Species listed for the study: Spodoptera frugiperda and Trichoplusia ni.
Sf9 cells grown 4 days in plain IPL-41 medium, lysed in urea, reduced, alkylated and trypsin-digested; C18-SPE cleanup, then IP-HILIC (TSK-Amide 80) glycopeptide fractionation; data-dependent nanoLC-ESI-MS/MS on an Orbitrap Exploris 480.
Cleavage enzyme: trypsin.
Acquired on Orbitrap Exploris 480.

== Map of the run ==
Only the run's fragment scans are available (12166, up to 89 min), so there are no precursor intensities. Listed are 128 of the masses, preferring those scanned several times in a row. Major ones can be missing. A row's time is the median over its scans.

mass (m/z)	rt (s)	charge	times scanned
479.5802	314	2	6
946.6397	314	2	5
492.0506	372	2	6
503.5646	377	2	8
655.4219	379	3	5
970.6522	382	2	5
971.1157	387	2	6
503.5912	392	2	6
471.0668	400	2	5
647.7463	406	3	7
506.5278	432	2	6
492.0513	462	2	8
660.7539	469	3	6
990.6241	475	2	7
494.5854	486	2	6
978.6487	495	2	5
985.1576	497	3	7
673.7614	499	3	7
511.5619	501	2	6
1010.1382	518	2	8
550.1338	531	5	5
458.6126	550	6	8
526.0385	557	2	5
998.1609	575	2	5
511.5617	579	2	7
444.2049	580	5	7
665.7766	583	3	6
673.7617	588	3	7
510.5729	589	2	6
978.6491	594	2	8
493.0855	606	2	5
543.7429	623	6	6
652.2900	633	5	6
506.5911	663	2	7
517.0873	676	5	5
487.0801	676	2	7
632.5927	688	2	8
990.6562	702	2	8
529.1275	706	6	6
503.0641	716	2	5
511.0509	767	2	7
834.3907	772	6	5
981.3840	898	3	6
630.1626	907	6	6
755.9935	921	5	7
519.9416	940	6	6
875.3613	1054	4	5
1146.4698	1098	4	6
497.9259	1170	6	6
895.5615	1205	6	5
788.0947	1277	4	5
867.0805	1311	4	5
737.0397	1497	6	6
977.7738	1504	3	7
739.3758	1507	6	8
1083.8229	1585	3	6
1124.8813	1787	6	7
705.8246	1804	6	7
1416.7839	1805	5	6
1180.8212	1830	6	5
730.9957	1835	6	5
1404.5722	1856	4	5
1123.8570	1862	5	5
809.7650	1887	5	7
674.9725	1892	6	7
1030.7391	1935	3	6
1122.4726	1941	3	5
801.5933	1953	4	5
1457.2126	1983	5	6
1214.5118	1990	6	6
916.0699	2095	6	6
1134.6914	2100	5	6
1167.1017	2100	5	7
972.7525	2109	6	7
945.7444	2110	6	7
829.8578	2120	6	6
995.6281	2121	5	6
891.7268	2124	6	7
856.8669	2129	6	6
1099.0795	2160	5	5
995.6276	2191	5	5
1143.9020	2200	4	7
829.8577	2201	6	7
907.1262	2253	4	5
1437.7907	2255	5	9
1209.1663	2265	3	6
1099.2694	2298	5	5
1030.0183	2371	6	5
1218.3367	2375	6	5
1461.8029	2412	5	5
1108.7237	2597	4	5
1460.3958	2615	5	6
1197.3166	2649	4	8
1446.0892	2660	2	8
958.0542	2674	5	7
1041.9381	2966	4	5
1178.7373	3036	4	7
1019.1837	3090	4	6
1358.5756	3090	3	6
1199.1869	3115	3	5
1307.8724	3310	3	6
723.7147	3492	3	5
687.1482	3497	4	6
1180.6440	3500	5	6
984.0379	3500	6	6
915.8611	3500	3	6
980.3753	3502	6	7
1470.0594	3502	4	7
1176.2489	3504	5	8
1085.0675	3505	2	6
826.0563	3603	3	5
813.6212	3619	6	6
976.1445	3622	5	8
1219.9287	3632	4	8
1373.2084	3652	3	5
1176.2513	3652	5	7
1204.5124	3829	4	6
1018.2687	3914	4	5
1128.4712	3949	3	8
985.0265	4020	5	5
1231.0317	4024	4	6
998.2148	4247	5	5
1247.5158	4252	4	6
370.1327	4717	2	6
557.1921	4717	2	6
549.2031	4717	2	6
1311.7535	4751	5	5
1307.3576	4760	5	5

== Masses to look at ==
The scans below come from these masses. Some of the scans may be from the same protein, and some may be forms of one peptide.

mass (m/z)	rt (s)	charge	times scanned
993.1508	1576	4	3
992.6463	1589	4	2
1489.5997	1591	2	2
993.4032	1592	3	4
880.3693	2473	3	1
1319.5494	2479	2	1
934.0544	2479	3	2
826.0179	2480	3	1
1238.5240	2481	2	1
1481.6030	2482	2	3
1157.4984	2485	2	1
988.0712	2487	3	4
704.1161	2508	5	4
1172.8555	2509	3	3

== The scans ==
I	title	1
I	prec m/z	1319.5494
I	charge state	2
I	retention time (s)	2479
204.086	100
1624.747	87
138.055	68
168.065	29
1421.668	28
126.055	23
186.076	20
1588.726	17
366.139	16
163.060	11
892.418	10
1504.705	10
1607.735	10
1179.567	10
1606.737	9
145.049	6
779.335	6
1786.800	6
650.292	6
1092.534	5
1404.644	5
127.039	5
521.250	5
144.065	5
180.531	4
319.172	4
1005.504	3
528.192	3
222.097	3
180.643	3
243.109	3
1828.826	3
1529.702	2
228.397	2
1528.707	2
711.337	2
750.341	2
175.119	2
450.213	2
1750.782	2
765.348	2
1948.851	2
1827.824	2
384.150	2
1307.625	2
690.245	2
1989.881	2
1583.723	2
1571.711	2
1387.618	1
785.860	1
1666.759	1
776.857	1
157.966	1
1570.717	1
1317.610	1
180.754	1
Peptide call: N(HexNAc2Hex5)QSSILEEAMGSR
Confidence: fairly high, 90%
From: Protein tweety homolog (LOC118264131, A0A9R0F688)
Fragment assignments: 138.055 HexNAc fragment oxonium, 144.065 HexNAc fragment oxonium, 168.065 HexNAc-2H2O oxonium, 175.119 y1, 186.076 HexNAc-H2O oxonium, 204.086 HexNAc oxonium, 243.109 b2, 319.172 y3, 366.139 HexHexNAc oxonium, 450.213 y4, 521.250 y5, 528.192 Hex2HexNAc oxonium, 650.292 y6, 711.337 Y0(2+), 779.335 y7, 892.418 y8, 1005.504 y9, 1092.534 y10, 1179.567 y11, 1307.625 y12, 1421.668 Y0, 1624.747 Y1, 1827.824 Y2, 1828.826 Y2+i, 1989.881 Y3

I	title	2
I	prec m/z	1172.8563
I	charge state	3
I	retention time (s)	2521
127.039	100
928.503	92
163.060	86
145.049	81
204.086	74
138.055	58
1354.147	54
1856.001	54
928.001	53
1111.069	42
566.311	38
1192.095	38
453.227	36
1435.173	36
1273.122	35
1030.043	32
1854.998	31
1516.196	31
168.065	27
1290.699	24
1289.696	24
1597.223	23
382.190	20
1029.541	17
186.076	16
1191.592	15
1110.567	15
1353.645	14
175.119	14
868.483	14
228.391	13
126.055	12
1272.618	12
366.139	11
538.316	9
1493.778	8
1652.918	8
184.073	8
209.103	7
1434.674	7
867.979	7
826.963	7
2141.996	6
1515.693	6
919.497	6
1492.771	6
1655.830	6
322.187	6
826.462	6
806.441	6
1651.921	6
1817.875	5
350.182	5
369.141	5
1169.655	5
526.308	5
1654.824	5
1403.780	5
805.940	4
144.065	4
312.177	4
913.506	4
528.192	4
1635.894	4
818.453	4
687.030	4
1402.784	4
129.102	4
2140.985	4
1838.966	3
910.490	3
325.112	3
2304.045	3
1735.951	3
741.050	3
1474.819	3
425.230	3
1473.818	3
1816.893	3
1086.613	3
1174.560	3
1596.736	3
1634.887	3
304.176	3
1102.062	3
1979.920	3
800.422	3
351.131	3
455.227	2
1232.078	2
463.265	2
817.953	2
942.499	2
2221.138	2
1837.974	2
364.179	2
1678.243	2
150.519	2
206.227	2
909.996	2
Peptide call: MLHALPHIN(HexNAc2Hex9)VTLHR
Confidence: fairly high, 90%
From: Protein tweety homolog (LOC118264131, A0A9R0F688)
Fragment assignments: 138.055 HexNAc fragment oxonium, 144.065 HexNAc fragment oxonium, 168.065 HexNAc-2H2O oxonium, 175.119 y1, 186.076 HexNAc-H2O oxonium, 204.086 HexNAc oxonium, 312.177 y2, 322.187 int(LHA), 364.179 b3-18, 366.139 HexHexNAc oxonium, 382.190 b3, 425.230 a4, 453.227 b4, 526.308 y4, 528.192 Hex2HexNAc oxonium, 538.316 a5, 566.311 b5, 800.422 b7, 826.462 Y0(2+), 826.963 Y0(2+)+i, 913.506 b8, 928.001 Y1(2+), 928.503 Y1(2+)+i, 1029.541 Y2(2+), 1030.043 Y2(2+)+i, 1086.613 y9, 1110.567 Y3(2+), 1191.592 Y4(2+), 1192.095 Y4(2+)+i, 1272.618 Y5(2+), 1273.122 Y5(2+)+i, 1651.921 Y0, 1652.918 Y0+i, 1854.998 Y1, 1856.001 Y1+i

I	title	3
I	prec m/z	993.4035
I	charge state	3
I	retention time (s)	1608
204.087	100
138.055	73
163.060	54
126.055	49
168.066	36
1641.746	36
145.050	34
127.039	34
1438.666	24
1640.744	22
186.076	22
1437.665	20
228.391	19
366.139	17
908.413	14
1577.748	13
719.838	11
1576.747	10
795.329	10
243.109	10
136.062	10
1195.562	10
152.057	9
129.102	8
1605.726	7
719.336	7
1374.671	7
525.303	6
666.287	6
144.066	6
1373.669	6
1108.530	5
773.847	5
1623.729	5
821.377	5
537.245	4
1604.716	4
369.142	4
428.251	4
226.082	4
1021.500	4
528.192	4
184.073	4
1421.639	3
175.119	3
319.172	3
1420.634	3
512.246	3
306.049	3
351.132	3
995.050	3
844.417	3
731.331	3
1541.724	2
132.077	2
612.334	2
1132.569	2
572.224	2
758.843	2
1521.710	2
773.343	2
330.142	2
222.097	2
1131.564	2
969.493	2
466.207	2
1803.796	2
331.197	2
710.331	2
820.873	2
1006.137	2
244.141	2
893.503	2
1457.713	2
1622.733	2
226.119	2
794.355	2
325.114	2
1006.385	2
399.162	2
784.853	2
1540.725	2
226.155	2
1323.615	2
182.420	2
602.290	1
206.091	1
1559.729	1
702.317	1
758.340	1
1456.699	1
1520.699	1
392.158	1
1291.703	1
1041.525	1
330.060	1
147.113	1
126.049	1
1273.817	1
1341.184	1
Peptide call: N(HexNAc2Hex7)QSSILEEAM(ox)GSR
Confidence: fairly high, 90%
From: Protein tweety homolog (LOC118264131, A0A9R0F688)
Fragment assignments: 138.055 HexNAc fragment oxonium, 144.066 HexNAc fragment oxonium, 168.066 HexNAc-2H2O oxonium, 175.119 y1, 186.076 HexNAc-H2O oxonium, 204.087 HexNAc oxonium, 226.082 b2-17, 243.109 b2, 244.141 y2-18, 319.172 y3, 330.142 b3, 366.139 HexHexNAc oxonium, 399.162 b4-18, 466.207 y4, 512.246 b5-18, 528.192 Hex2HexNAc oxonium, 537.245 y5, 602.290 y6-64, 666.287 y6, 719.336 Y0(2+), 719.838 Y0(2+)+i, 731.331 y7-64, 795.329 y7, 820.873 Y1(2+), 844.417 y8-64, 908.413 y8, 1021.500 y9, 1108.530 y10, 1131.564 y11-64, 1132.569 y11-64+i, 1195.562 y11, 1323.615 y12, 1437.665 Y0, 1438.666 Y0+i, 1640.744 Y1, 1641.746 Y1+i

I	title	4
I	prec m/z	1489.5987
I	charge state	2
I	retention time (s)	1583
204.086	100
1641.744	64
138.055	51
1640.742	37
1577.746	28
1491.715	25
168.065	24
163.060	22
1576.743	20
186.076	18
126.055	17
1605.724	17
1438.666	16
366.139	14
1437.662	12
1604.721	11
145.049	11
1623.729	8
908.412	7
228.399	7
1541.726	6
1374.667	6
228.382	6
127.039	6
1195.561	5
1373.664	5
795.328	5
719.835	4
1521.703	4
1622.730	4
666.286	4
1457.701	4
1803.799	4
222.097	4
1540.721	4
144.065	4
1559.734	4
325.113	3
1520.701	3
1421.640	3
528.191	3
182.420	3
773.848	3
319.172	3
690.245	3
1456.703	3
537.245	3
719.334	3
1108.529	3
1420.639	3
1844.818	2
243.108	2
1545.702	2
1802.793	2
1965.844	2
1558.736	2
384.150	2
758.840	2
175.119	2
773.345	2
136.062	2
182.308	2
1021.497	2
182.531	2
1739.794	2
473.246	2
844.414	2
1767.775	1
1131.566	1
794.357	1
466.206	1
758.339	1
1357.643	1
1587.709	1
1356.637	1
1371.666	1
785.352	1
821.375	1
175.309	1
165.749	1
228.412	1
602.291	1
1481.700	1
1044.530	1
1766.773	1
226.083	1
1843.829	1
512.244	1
Peptide call: N(HexNAc2Hex7)QSSILEEAM(ox)GSR
Confidence: fairly high, 90%
From: Protein tweety homolog (LOC118264131, A0A9R0F688)
Fragment assignments: 138.055 HexNAc fragment oxonium, 144.065 HexNAc fragment oxonium, 168.065 HexNAc-2H2O oxonium, 175.119 y1, 186.076 HexNAc-H2O oxonium, 204.086 HexNAc oxonium, 226.083 b2-17, 243.108 b2, 319.172 y3, 366.139 HexHexNAc oxonium, 466.206 y4, 473.246 y5-64, 512.244 b5-18, 528.191 Hex2HexNAc oxonium, 537.245 y5, 602.291 y6-64, 666.286 y6, 719.334 Y0(2+), 795.328 y7, 844.414 y8-64, 908.412 y8, 1021.497 y9, 1044.530 y10-64, 1108.529 y10, 1131.566 y11-64, 1195.561 y11, 1437.662 Y0, 1438.666 Y0+i, 1640.742 Y1, 1641.744 Y1+i, 1843.829 Y2

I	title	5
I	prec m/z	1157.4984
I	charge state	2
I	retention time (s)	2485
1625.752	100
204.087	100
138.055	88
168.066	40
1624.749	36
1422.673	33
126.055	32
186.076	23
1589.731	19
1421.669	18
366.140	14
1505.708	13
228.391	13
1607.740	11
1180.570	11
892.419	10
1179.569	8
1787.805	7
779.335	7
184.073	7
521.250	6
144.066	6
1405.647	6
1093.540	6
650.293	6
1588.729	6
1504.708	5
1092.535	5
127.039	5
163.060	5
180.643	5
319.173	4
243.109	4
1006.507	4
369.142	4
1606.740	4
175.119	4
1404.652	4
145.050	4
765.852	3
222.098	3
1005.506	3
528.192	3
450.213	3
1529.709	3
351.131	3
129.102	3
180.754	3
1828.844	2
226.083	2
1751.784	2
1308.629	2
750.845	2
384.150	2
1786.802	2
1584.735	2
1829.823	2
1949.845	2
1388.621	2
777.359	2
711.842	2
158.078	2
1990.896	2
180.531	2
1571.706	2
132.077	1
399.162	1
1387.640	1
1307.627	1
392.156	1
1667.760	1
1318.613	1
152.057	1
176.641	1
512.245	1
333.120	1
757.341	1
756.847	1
Peptide call: N(HexNAc2Hex3)QSSILEEAMGSR
Confidence: fairly high, 90%
From: Protein tweety homolog (LOC118264131, A0A9R0F688)
Fragment assignments: 138.055 HexNAc fragment oxonium, 144.066 HexNAc fragment oxonium, 168.066 HexNAc-2H2O oxonium, 175.119 y1, 186.076 HexNAc-H2O oxonium, 204.087 HexNAc oxonium, 226.083 b2-17, 243.109 b2, 319.173 y3, 366.140 HexHexNAc oxonium, 399.162 b4-18, 450.213 y4, 512.245 b5-18, 521.250 y5, 528.192 Hex2HexNAc oxonium, 650.293 y6, 779.335 y7, 892.419 y8, 1005.506 y9, 1092.535 y10, 1093.540 y10+i, 1179.569 y11, 1180.570 y11+i, 1307.627 y12, 1421.669 Y0, 1624.749 Y1

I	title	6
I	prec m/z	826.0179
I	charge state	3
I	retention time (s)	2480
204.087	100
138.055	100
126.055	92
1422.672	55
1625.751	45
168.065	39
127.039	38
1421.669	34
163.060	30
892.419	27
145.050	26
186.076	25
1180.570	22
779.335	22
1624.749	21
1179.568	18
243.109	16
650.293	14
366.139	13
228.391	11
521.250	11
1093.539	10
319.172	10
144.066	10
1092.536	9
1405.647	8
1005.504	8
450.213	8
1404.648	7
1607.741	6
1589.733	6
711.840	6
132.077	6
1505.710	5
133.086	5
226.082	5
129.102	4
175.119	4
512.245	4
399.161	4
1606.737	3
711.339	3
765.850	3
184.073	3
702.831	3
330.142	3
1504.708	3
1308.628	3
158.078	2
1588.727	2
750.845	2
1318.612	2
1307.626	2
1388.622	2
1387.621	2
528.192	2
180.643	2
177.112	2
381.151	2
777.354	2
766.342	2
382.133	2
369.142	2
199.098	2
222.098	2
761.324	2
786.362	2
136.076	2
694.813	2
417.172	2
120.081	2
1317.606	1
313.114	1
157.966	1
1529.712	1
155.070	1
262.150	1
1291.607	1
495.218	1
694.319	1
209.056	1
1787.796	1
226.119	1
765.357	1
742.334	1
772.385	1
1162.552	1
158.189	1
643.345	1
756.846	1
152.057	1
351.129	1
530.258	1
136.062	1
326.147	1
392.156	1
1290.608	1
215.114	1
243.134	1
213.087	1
Peptide call: N(HexNAc2Hex4)QSSILEEAMGSR
Confidence: fairly high, 90%
From: Protein tweety homolog (LOC118264131, A0A9R0F688)
Fragment assignments: 138.055 HexNAc fragment oxonium, 144.066 HexNAc fragment oxonium, 168.065 HexNAc-2H2O oxonium, 175.119 y1, 186.076 HexNAc-H2O oxonium, 204.087 HexNAc oxonium, 215.114 a2, 226.082 b2-17, 243.109 b2, 243.134 int(LE), 262.150 y2, 313.114 b3-17, 319.172 y3, 330.142 b3, 366.139 HexHexNAc oxonium, 399.161 b4-18, 417.172 b4, 450.213 y4, 512.245 b5-18, 521.250 y5, 528.192 Hex2HexNAc oxonium, 530.258 b5, 643.345 b6, 650.293 y6, 711.339 Y0(2+), 761.324 y7-18, 772.385 b7, 779.335 y7, 892.419 y8, 1005.504 y9, 1092.536 y10, 1093.539 y10+i, 1162.552 y11-17, 1179.568 y11, 1180.570 y11+i, 1290.608 y12-17, 1291.607 y12-17+i, 1307.626 y12, 1308.628 y12+i, 1421.669 Y0, 1422.672 Y0+i, 1624.749 Y1

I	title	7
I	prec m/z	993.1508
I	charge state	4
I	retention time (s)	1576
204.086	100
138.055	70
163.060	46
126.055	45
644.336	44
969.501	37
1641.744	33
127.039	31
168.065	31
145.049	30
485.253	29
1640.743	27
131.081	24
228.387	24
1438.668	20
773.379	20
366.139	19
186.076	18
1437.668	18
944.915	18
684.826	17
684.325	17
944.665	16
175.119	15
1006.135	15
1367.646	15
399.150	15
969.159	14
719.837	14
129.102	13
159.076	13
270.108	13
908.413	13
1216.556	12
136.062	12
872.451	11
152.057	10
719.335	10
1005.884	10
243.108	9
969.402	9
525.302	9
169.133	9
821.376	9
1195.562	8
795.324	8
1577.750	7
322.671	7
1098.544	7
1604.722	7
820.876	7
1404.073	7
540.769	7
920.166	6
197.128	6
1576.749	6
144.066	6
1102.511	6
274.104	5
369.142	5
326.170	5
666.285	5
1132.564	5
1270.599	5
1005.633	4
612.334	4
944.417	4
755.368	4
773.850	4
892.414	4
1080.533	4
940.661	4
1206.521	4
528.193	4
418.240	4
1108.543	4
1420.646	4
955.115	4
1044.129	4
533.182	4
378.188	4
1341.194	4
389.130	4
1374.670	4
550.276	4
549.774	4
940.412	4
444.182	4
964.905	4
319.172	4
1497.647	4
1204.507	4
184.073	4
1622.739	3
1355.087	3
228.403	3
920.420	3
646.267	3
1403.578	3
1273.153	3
Peptide call: NQSSILEEAM(ox)GSR carrying about 2530 Da of N-glycan of unsettled composition, taking the precursor as the M+2 isotope peak
Confidence: fairly high, 90%
From: Protein tweety homolog (LOC118264131, A0A9R0F688)
Fragment assignments: 138.055 HexNAc fragment oxonium, 144.066 HexNAc fragment oxonium, 168.065 HexNAc-2H2O oxonium, 175.119 y1, 186.076 HexNAc-H2O oxonium, 204.086 HexNAc oxonium, 243.108 b2, 319.172 y3, 366.139 HexHexNAc oxonium, 528.193 Hex2HexNAc oxonium, 666.285 y6, 719.335 Y0(2+), 719.837 Y0(2+)+i, 795.324 y7, 820.876 Y1(2+), 821.376 Y1(2+)+i, 908.413 y8, 1195.562 y11, 1437.668 Y0, 1438.668 Y0+i, 1640.743 Y1, 1641.744 Y1+i

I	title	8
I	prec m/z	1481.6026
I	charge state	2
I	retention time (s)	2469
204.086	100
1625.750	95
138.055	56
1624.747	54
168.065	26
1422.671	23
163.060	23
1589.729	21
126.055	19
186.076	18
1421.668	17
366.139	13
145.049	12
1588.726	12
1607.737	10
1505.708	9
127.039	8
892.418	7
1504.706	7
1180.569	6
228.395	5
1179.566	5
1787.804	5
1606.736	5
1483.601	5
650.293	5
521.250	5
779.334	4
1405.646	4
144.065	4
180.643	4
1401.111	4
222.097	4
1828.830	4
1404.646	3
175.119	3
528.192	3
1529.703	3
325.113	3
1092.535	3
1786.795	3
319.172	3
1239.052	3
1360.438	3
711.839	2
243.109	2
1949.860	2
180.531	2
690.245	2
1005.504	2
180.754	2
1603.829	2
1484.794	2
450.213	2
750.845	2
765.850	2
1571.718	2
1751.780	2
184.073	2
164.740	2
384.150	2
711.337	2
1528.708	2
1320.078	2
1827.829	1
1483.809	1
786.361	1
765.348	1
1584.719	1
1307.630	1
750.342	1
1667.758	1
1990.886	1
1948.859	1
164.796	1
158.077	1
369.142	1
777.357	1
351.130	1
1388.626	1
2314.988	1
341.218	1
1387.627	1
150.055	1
Peptide call: N(HexNAc2Hex7)QSSILEEAMGSR
Confidence: fairly high, 90%
From: Protein tweety homolog (LOC118264131, A0A9R0F688)
Fragment assignments: 138.055 HexNAc fragment oxonium, 144.065 HexNAc fragment oxonium, 168.065 HexNAc-2H2O oxonium, 175.119 y1, 186.076 HexNAc-H2O oxonium, 204.086 HexNAc oxonium, 243.109 b2, 319.172 y3, 366.139 HexHexNAc oxonium, 450.213 y4, 521.250 y5, 528.192 Hex2HexNAc oxonium, 650.293 y6, 711.337 Y0(2+), 711.839 Y0(2+)+i, 779.334 y7, 892.418 y8, 1005.504 y9, 1092.535 y10, 1179.566 y11, 1180.569 y11+i, 1307.630 y12, 1421.668 Y0, 1422.671 Y0+i, 1624.747 Y1, 1625.750 Y1+i, 1827.829 Y2

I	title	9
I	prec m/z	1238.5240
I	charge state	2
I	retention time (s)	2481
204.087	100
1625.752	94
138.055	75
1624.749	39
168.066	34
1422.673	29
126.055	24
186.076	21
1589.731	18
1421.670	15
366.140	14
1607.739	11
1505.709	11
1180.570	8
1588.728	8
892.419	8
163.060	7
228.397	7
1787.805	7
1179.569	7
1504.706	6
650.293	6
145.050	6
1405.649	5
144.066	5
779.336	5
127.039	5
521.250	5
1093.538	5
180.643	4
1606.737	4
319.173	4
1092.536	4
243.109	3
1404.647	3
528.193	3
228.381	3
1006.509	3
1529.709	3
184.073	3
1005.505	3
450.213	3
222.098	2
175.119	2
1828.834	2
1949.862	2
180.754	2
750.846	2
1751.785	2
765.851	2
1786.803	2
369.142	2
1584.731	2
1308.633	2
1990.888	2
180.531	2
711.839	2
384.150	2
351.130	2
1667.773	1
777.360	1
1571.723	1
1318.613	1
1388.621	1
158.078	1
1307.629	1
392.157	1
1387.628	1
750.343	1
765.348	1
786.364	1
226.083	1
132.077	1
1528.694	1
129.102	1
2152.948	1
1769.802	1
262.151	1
Peptide call: N(HexNAc2Hex4)QSSILEEAMGSR
Confidence: fairly high, 90%
From: Protein tweety homolog (LOC118264131, A0A9R0F688)
Fragment assignments: 138.055 HexNAc fragment oxonium, 144.066 HexNAc fragment oxonium, 168.066 HexNAc-2H2O oxonium, 175.119 y1, 186.076 HexNAc-H2O oxonium, 204.087 HexNAc oxonium, 226.083 b2-17, 243.109 b2, 262.151 y2, 319.173 y3, 366.140 HexHexNAc oxonium, 450.213 y4, 521.250 y5, 528.193 Hex2HexNAc oxonium, 650.293 y6, 779.336 y7, 892.419 y8, 1005.505 y9, 1006.509 y9+i, 1092.536 y10, 1093.538 y10+i, 1179.569 y11, 1180.570 y11+i, 1307.629 y12, 1308.633 y12+i, 1421.670 Y0, 1624.749 Y1

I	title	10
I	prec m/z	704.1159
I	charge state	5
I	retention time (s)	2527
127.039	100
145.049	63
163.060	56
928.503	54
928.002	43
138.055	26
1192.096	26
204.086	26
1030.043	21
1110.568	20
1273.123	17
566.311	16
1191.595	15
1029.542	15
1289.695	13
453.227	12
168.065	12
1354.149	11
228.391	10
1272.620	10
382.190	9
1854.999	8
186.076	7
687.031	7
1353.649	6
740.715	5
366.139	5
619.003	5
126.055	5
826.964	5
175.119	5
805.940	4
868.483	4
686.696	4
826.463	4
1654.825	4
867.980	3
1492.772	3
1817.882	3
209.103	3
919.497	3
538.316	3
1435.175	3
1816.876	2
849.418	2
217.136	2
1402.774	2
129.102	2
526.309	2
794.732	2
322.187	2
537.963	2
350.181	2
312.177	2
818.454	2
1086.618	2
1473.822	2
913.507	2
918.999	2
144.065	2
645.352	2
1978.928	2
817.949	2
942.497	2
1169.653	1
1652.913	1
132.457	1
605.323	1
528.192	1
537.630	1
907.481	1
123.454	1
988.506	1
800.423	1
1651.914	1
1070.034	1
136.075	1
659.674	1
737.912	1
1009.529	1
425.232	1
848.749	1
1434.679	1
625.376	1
Peptide call: MLHALPHIN(HexNAc2Hex9)VTLHR
Confidence: fairly high, 90%
From: Protein tweety homolog (LOC118264131, A0A9R0F688)
Fragment assignments: 138.055 HexNAc fragment oxonium, 144.065 HexNAc fragment oxonium, 168.065 HexNAc-2H2O oxonium, 175.119 y1, 186.076 HexNAc-H2O oxonium, 204.086 HexNAc oxonium, 217.136 a2, 312.177 y2, 322.187 int(LHA), 366.139 HexHexNAc oxonium, 382.190 b3, 425.232 a4, 453.227 b4, 526.309 y4, 528.192 Hex2HexNAc oxonium, 538.316 a5, 566.311 b5, 619.003 Y1(3+), 625.376 y5, 645.352 b6-18, 686.696 Y2(3+), 687.031 Y2(3+)+i, 740.715 Y3(3+), 794.732 Y4(3+), 800.423 b7, 826.463 Y0(2+), 826.964 Y0(2+)+i, 848.749 Y5(3+), 913.507 b8, 928.002 Y1(2+), 928.503 Y1(2+)+i, 1009.529 b9-18, 1029.542 Y2(2+), 1030.043 Y2(2+)+i, 1086.618 y9, 1110.568 Y3(2+), 1191.595 Y4(2+), 1192.096 Y4(2+)+i, 1272.620 Y5(2+), 1273.123 Y5(2+)+i, 1651.914 Y0, 1652.913 Y0+i, 1854.999 Y1

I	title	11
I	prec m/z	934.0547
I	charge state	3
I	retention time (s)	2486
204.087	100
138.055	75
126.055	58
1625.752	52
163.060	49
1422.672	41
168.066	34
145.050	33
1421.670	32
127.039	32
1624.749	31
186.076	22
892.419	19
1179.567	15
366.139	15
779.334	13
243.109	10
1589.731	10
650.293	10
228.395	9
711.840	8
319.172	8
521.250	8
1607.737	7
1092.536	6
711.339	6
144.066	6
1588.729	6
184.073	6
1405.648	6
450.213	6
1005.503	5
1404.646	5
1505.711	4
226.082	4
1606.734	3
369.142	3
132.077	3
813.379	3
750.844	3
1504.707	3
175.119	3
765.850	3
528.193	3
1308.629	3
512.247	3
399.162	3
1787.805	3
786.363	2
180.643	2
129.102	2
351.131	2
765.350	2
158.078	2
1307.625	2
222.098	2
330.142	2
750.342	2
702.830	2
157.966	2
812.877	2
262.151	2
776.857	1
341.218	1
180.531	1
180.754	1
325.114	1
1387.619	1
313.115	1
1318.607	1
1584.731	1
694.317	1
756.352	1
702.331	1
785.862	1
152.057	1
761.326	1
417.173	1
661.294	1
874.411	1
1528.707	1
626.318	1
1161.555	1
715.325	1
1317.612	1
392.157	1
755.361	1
Peptide call: N(HexNAc2Hex6)QSSILEEAMGSR
Confidence: fairly high, 90%
From: Protein tweety homolog (LOC118264131, A0A9R0F688)
Fragment assignments: 138.055 HexNAc fragment oxonium, 144.066 HexNAc fragment oxonium, 168.066 HexNAc-2H2O oxonium, 175.119 y1, 186.076 HexNAc-H2O oxonium, 204.087 HexNAc oxonium, 226.082 b2-17, 243.109 b2, 262.151 y2, 313.115 b3-17, 319.172 y3, 330.142 b3, 366.139 HexHexNAc oxonium, 399.162 b4-18, 417.173 b4, 450.213 y4, 512.247 b5-18, 521.250 y5, 528.193 Hex2HexNAc oxonium, 626.318 b6-17, 650.293 y6, 711.339 Y0(2+), 711.840 Y0(2+)+i, 755.361 b7-17, 761.326 y7-18, 779.334 y7, 812.877 Y1(2+), 874.411 y8-18, 892.419 y8, 1005.503 y9, 1092.536 y10, 1161.555 y11-18, 1179.567 y11, 1307.625 y12, 1308.629 y12+i, 1421.670 Y0, 1422.672 Y0+i, 1624.749 Y1, 1625.752 Y1+i

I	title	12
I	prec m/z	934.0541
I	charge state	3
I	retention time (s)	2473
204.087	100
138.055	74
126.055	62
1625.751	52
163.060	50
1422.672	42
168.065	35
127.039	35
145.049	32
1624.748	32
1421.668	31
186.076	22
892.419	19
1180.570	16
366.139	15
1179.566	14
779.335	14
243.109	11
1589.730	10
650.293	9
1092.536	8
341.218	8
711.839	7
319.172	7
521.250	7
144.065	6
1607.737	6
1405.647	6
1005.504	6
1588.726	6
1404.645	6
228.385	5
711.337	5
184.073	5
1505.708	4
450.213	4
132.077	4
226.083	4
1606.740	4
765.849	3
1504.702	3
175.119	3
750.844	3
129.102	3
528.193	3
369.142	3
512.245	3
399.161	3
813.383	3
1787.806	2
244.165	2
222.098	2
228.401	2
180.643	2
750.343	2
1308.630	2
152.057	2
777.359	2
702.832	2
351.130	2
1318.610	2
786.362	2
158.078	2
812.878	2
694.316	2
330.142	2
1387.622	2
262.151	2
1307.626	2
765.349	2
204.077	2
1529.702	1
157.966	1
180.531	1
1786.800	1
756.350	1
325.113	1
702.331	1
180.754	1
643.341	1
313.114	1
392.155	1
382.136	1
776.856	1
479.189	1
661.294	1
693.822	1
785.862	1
Peptide call: N(HexNAc2Hex6)QSSILEEAMGSR
Confidence: fairly high, 90%
From: Protein tweety homolog (LOC118264131, A0A9R0F688)
Fragment assignments: 138.055 HexNAc fragment oxonium, 144.065 HexNAc fragment oxonium, 168.065 HexNAc-2H2O oxonium, 175.119 y1, 186.076 HexNAc-H2O oxonium, 204.087 HexNAc oxonium, 226.083 b2-17, 243.109 b2, 262.151 y2, 313.114 b3-17, 319.172 y3, 330.142 b3, 366.139 HexHexNAc oxonium, 399.161 b4-18, 450.213 y4, 512.245 b5-18, 521.250 y5, 528.193 Hex2HexNAc oxonium, 643.341 b6, 650.293 y6, 711.337 Y0(2+), 711.839 Y0(2+)+i, 779.335 y7, 812.878 Y1(2+), 813.383 Y1(2+)+i, 892.419 y8, 1005.504 y9, 1092.536 y10, 1179.566 y11, 1180.570 y11+i, 1307.626 y12, 1308.630 y12+i, 1421.668 Y0, 1422.672 Y0+i, 1624.748 Y1, 1625.751 Y1+i

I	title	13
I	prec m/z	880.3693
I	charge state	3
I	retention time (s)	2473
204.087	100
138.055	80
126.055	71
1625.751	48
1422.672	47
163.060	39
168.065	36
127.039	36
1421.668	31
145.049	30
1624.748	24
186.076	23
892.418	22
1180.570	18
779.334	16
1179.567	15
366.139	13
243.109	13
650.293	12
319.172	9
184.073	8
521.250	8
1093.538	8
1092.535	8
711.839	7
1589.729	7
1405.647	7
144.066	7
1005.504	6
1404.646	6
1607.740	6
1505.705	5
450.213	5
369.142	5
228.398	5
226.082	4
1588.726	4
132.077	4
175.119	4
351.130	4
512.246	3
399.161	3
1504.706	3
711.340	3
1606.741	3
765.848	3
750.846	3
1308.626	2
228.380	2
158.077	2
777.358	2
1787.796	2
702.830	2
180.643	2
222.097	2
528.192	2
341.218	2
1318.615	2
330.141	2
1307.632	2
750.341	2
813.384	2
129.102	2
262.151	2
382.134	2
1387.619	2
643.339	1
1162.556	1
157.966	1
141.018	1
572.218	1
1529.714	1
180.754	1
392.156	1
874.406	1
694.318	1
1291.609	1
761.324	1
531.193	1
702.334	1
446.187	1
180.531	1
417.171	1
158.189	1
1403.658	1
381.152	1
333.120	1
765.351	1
Peptide call: N(HexNAc2Hex5)QSSILEEAMGSR selected as M+1
Confidence: fairly high, 90%
From: Protein tweety homolog (LOC118264131, A0A9R0F688)
Fragment assignments: 138.055 HexNAc fragment oxonium, 144.066 HexNAc fragment oxonium, 168.065 HexNAc-2H2O oxonium, 175.119 y1, 186.076 HexNAc-H2O oxonium, 204.087 HexNAc oxonium, 226.082 b2-17, 243.109 b2, 262.151 y2, 319.172 y3, 330.141 b3, 366.139 HexHexNAc oxonium, 399.161 b4-18, 417.171 b4, 450.213 y4, 512.246 b5-18, 521.250 y5, 528.192 Hex2HexNAc oxonium, 643.339 b6, 650.293 y6, 711.340 Y0(2+), 711.839 Y0(2+)+i, 761.324 y7-18, 779.334 y7, 874.406 y8-18, 892.418 y8, 1005.504 y9, 1092.535 y10, 1093.538 y10+i, 1179.567 y11, 1180.570 y11+i, 1307.632 y12, 1308.626 y12+i, 1421.668 Y0, 1422.672 Y0+i, 1624.748 Y1, 1625.751 Y1+i

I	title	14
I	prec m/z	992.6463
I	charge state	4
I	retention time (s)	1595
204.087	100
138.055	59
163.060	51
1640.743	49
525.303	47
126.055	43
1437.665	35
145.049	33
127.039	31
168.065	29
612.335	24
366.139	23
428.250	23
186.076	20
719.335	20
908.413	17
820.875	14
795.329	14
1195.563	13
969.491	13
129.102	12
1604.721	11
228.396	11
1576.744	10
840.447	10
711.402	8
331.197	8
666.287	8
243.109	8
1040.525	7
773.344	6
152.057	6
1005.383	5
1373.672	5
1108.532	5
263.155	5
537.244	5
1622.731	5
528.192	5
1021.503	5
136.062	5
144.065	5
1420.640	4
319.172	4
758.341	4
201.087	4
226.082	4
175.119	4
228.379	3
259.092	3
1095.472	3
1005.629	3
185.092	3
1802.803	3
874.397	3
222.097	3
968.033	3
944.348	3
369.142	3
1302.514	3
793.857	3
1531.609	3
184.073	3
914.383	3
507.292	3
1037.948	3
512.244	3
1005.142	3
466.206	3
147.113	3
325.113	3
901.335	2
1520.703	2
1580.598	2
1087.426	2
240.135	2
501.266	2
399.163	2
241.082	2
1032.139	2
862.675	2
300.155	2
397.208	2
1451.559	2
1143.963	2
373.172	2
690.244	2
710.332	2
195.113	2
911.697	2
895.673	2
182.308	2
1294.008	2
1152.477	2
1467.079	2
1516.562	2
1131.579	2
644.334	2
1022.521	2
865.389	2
Peptide call: NQSSILEEAM(ox)GSR, glycosylated (about 2530 Da of glycan, composition uncertain)
Confidence: fairly high, 90%
From: Protein tweety homolog (LOC118264131, A0A9R0F688)
Fragment assignments: 138.055 HexNAc fragment oxonium, 144.065 HexNAc fragment oxonium, 168.065 HexNAc-2H2O oxonium, 175.119 y1, 186.076 HexNAc-H2O oxonium, 201.087 int(EA), 204.087 HexNAc oxonium, 226.082 b2-17, 241.082 int(EE-18), 243.109 b2, 259.092 int(EE), 319.172 y3, 366.139 HexHexNAc oxonium, 399.163 b4-18, 466.206 y4, 512.244 b5-18, 528.192 Hex2HexNAc oxonium, 537.244 y5, 666.287 y6, 719.335 Y0(2+), 795.329 y7, 820.875 Y1(2+), 908.413 y8, 1021.503 y9, 1108.532 y10, 1195.563 y11, 1437.665 Y0, 1640.743 Y1

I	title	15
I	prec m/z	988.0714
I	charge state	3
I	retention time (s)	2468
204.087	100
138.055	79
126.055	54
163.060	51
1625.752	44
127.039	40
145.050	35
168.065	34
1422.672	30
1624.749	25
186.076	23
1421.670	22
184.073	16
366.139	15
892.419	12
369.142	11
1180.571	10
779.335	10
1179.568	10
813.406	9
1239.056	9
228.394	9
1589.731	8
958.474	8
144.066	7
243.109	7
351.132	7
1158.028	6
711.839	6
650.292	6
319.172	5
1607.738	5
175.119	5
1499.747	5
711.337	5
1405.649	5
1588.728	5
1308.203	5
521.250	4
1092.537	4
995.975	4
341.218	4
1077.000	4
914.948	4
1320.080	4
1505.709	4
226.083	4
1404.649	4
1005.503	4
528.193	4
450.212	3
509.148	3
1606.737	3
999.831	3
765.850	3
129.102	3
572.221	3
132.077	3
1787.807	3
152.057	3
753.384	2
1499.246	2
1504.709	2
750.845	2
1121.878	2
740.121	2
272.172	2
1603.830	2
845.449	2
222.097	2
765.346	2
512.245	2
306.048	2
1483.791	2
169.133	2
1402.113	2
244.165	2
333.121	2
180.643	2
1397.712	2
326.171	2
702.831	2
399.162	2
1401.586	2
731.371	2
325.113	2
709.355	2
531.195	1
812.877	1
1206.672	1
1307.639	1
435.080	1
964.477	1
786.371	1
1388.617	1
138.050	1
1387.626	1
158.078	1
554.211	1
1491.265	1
Peptide call: N(HexNAc2Hex7)QSSILEEAMGSR
Confidence: fairly high, 90%
From: Protein tweety homolog (LOC118264131, A0A9R0F688)
Fragment assignments: 138.055 HexNAc fragment oxonium, 144.066 HexNAc fragment oxonium, 168.065 HexNAc-2H2O oxonium, 175.119 y1, 186.076 HexNAc-H2O oxonium, 204.087 HexNAc oxonium, 226.083 b2-17, 243.109 b2, 319.172 y3, 366.139 HexHexNAc oxonium, 399.162 b4-18, 450.212 y4, 512.245 b5-18, 521.250 y5, 528.193 Hex2HexNAc oxonium, 650.292 y6, 711.337 Y0(2+), 711.839 Y0(2+)+i, 779.335 y7, 812.877 Y1(2+), 892.419 y8, 1005.503 y9, 1092.537 y10, 1179.568 y11, 1180.571 y11+i, 1421.670 Y0, 1422.672 Y0+i, 1624.749 Y1, 1625.752 Y1+i

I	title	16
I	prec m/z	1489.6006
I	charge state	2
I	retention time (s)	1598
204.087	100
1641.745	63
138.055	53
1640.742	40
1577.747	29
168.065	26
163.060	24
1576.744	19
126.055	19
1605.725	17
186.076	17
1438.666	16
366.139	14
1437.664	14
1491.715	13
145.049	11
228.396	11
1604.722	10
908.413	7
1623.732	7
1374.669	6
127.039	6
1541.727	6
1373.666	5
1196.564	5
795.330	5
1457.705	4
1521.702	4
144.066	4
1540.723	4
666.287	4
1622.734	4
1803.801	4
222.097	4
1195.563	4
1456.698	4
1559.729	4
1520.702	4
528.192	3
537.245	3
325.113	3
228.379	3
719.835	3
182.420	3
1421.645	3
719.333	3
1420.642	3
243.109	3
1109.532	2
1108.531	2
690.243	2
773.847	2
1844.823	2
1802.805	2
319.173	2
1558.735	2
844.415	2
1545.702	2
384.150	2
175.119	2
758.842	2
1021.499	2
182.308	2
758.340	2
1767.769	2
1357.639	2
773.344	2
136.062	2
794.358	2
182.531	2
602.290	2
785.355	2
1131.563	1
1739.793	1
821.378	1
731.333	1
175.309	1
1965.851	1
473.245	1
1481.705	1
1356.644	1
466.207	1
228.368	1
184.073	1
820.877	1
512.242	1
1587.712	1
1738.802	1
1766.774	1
Peptide call: N(HexNAc2Hex7)QSSILEEAM(ox)GSR
Confidence: fairly high, 90%
From: Protein tweety homolog (LOC118264131, A0A9R0F688)
Fragment assignments: 138.055 HexNAc fragment oxonium, 144.066 HexNAc fragment oxonium, 168.065 HexNAc-2H2O oxonium, 175.119 y1, 186.076 HexNAc-H2O oxonium, 204.087 HexNAc oxonium, 243.109 b2, 319.173 y3, 366.139 HexHexNAc oxonium, 466.207 y4, 473.245 y5-64, 512.242 b5-18, 528.192 Hex2HexNAc oxonium, 537.245 y5, 602.290 y6-64, 666.287 y6, 719.333 Y0(2+), 719.835 Y0(2+)+i, 731.333 y7-64, 795.330 y7, 820.877 Y1(2+), 821.378 Y1(2+)+i, 844.415 y8-64, 908.413 y8, 1021.499 y9, 1108.531 y10, 1109.532 y10+i, 1131.563 y11-64, 1195.563 y11, 1196.564 y11+i, 1437.664 Y0, 1438.666 Y0+i, 1640.742 Y1, 1641.745 Y1+i

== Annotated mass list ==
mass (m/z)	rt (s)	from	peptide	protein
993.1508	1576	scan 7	NQSSILEEAM(ox)GSR, glycosylated (about 2530 Da of glycan, composition uncertain), taking the precursor as the M+2 isotope peak	Protein tweety homolog (A0A9R0F688)
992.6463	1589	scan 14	NQSSILEEAM(ox)GSR plus an N-glycan near 2530 Da; its composition is open	Protein tweety homolog (A0A9R0F688)
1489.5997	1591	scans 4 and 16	N(HexNAc2Hex7)QSSILEEAM(ox)GSR	Protein tweety homolog (A0A9R0F688)
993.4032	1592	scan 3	N(HexNAc2Hex7)QSSILEEAM(ox)GSR	Protein tweety homolog (A0A9R0F688)
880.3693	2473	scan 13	N(HexNAc2Hex5)QSSILEEAMGSR selected as M+1	Protein tweety homolog (A0A9R0F688)
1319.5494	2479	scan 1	N(HexNAc2Hex5)QSSILEEAMGSR	Protein tweety homolog (A0A9R0F688)
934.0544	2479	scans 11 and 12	N(HexNAc2Hex6)QSSILEEAMGSR	Protein tweety homolog (A0A9R0F688)
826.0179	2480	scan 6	N(HexNAc2Hex4)QSSILEEAMGSR	Protein tweety homolog (A0A9R0F688)
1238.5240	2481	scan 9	N(HexNAc2Hex4)QSSILEEAMGSR	Protein tweety homolog (A0A9R0F688)
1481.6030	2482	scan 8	N(HexNAc2Hex7)QSSILEEAMGSR	Protein tweety homolog (A0A9R0F688)
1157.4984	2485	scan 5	N(HexNAc2Hex3)QSSILEEAMGSR	Protein tweety homolog (A0A9R0F688)
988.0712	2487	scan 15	N(HexNAc2Hex7)QSSILEEAMGSR	Protein tweety homolog (A0A9R0F688)
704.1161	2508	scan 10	MLHALPHIN(HexNAc2Hex9)VTLHR	Protein tweety homolog (A0A9R0F688)
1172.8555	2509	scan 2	MLHALPHIN(HexNAc2Hex9)VTLHR	Protein tweety homolog (A0A9R0F688)

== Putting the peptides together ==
- Scans 1, 2, 3, 4, 5, 6, 7, 8, 9, 10, 11, 12, 13, 14, 15 and 16: 2 peptides of Protein tweety homolog (LOC118264131, A0A9R0F688). These scans cover residues 18-31 and 135-147 of its 550 residues.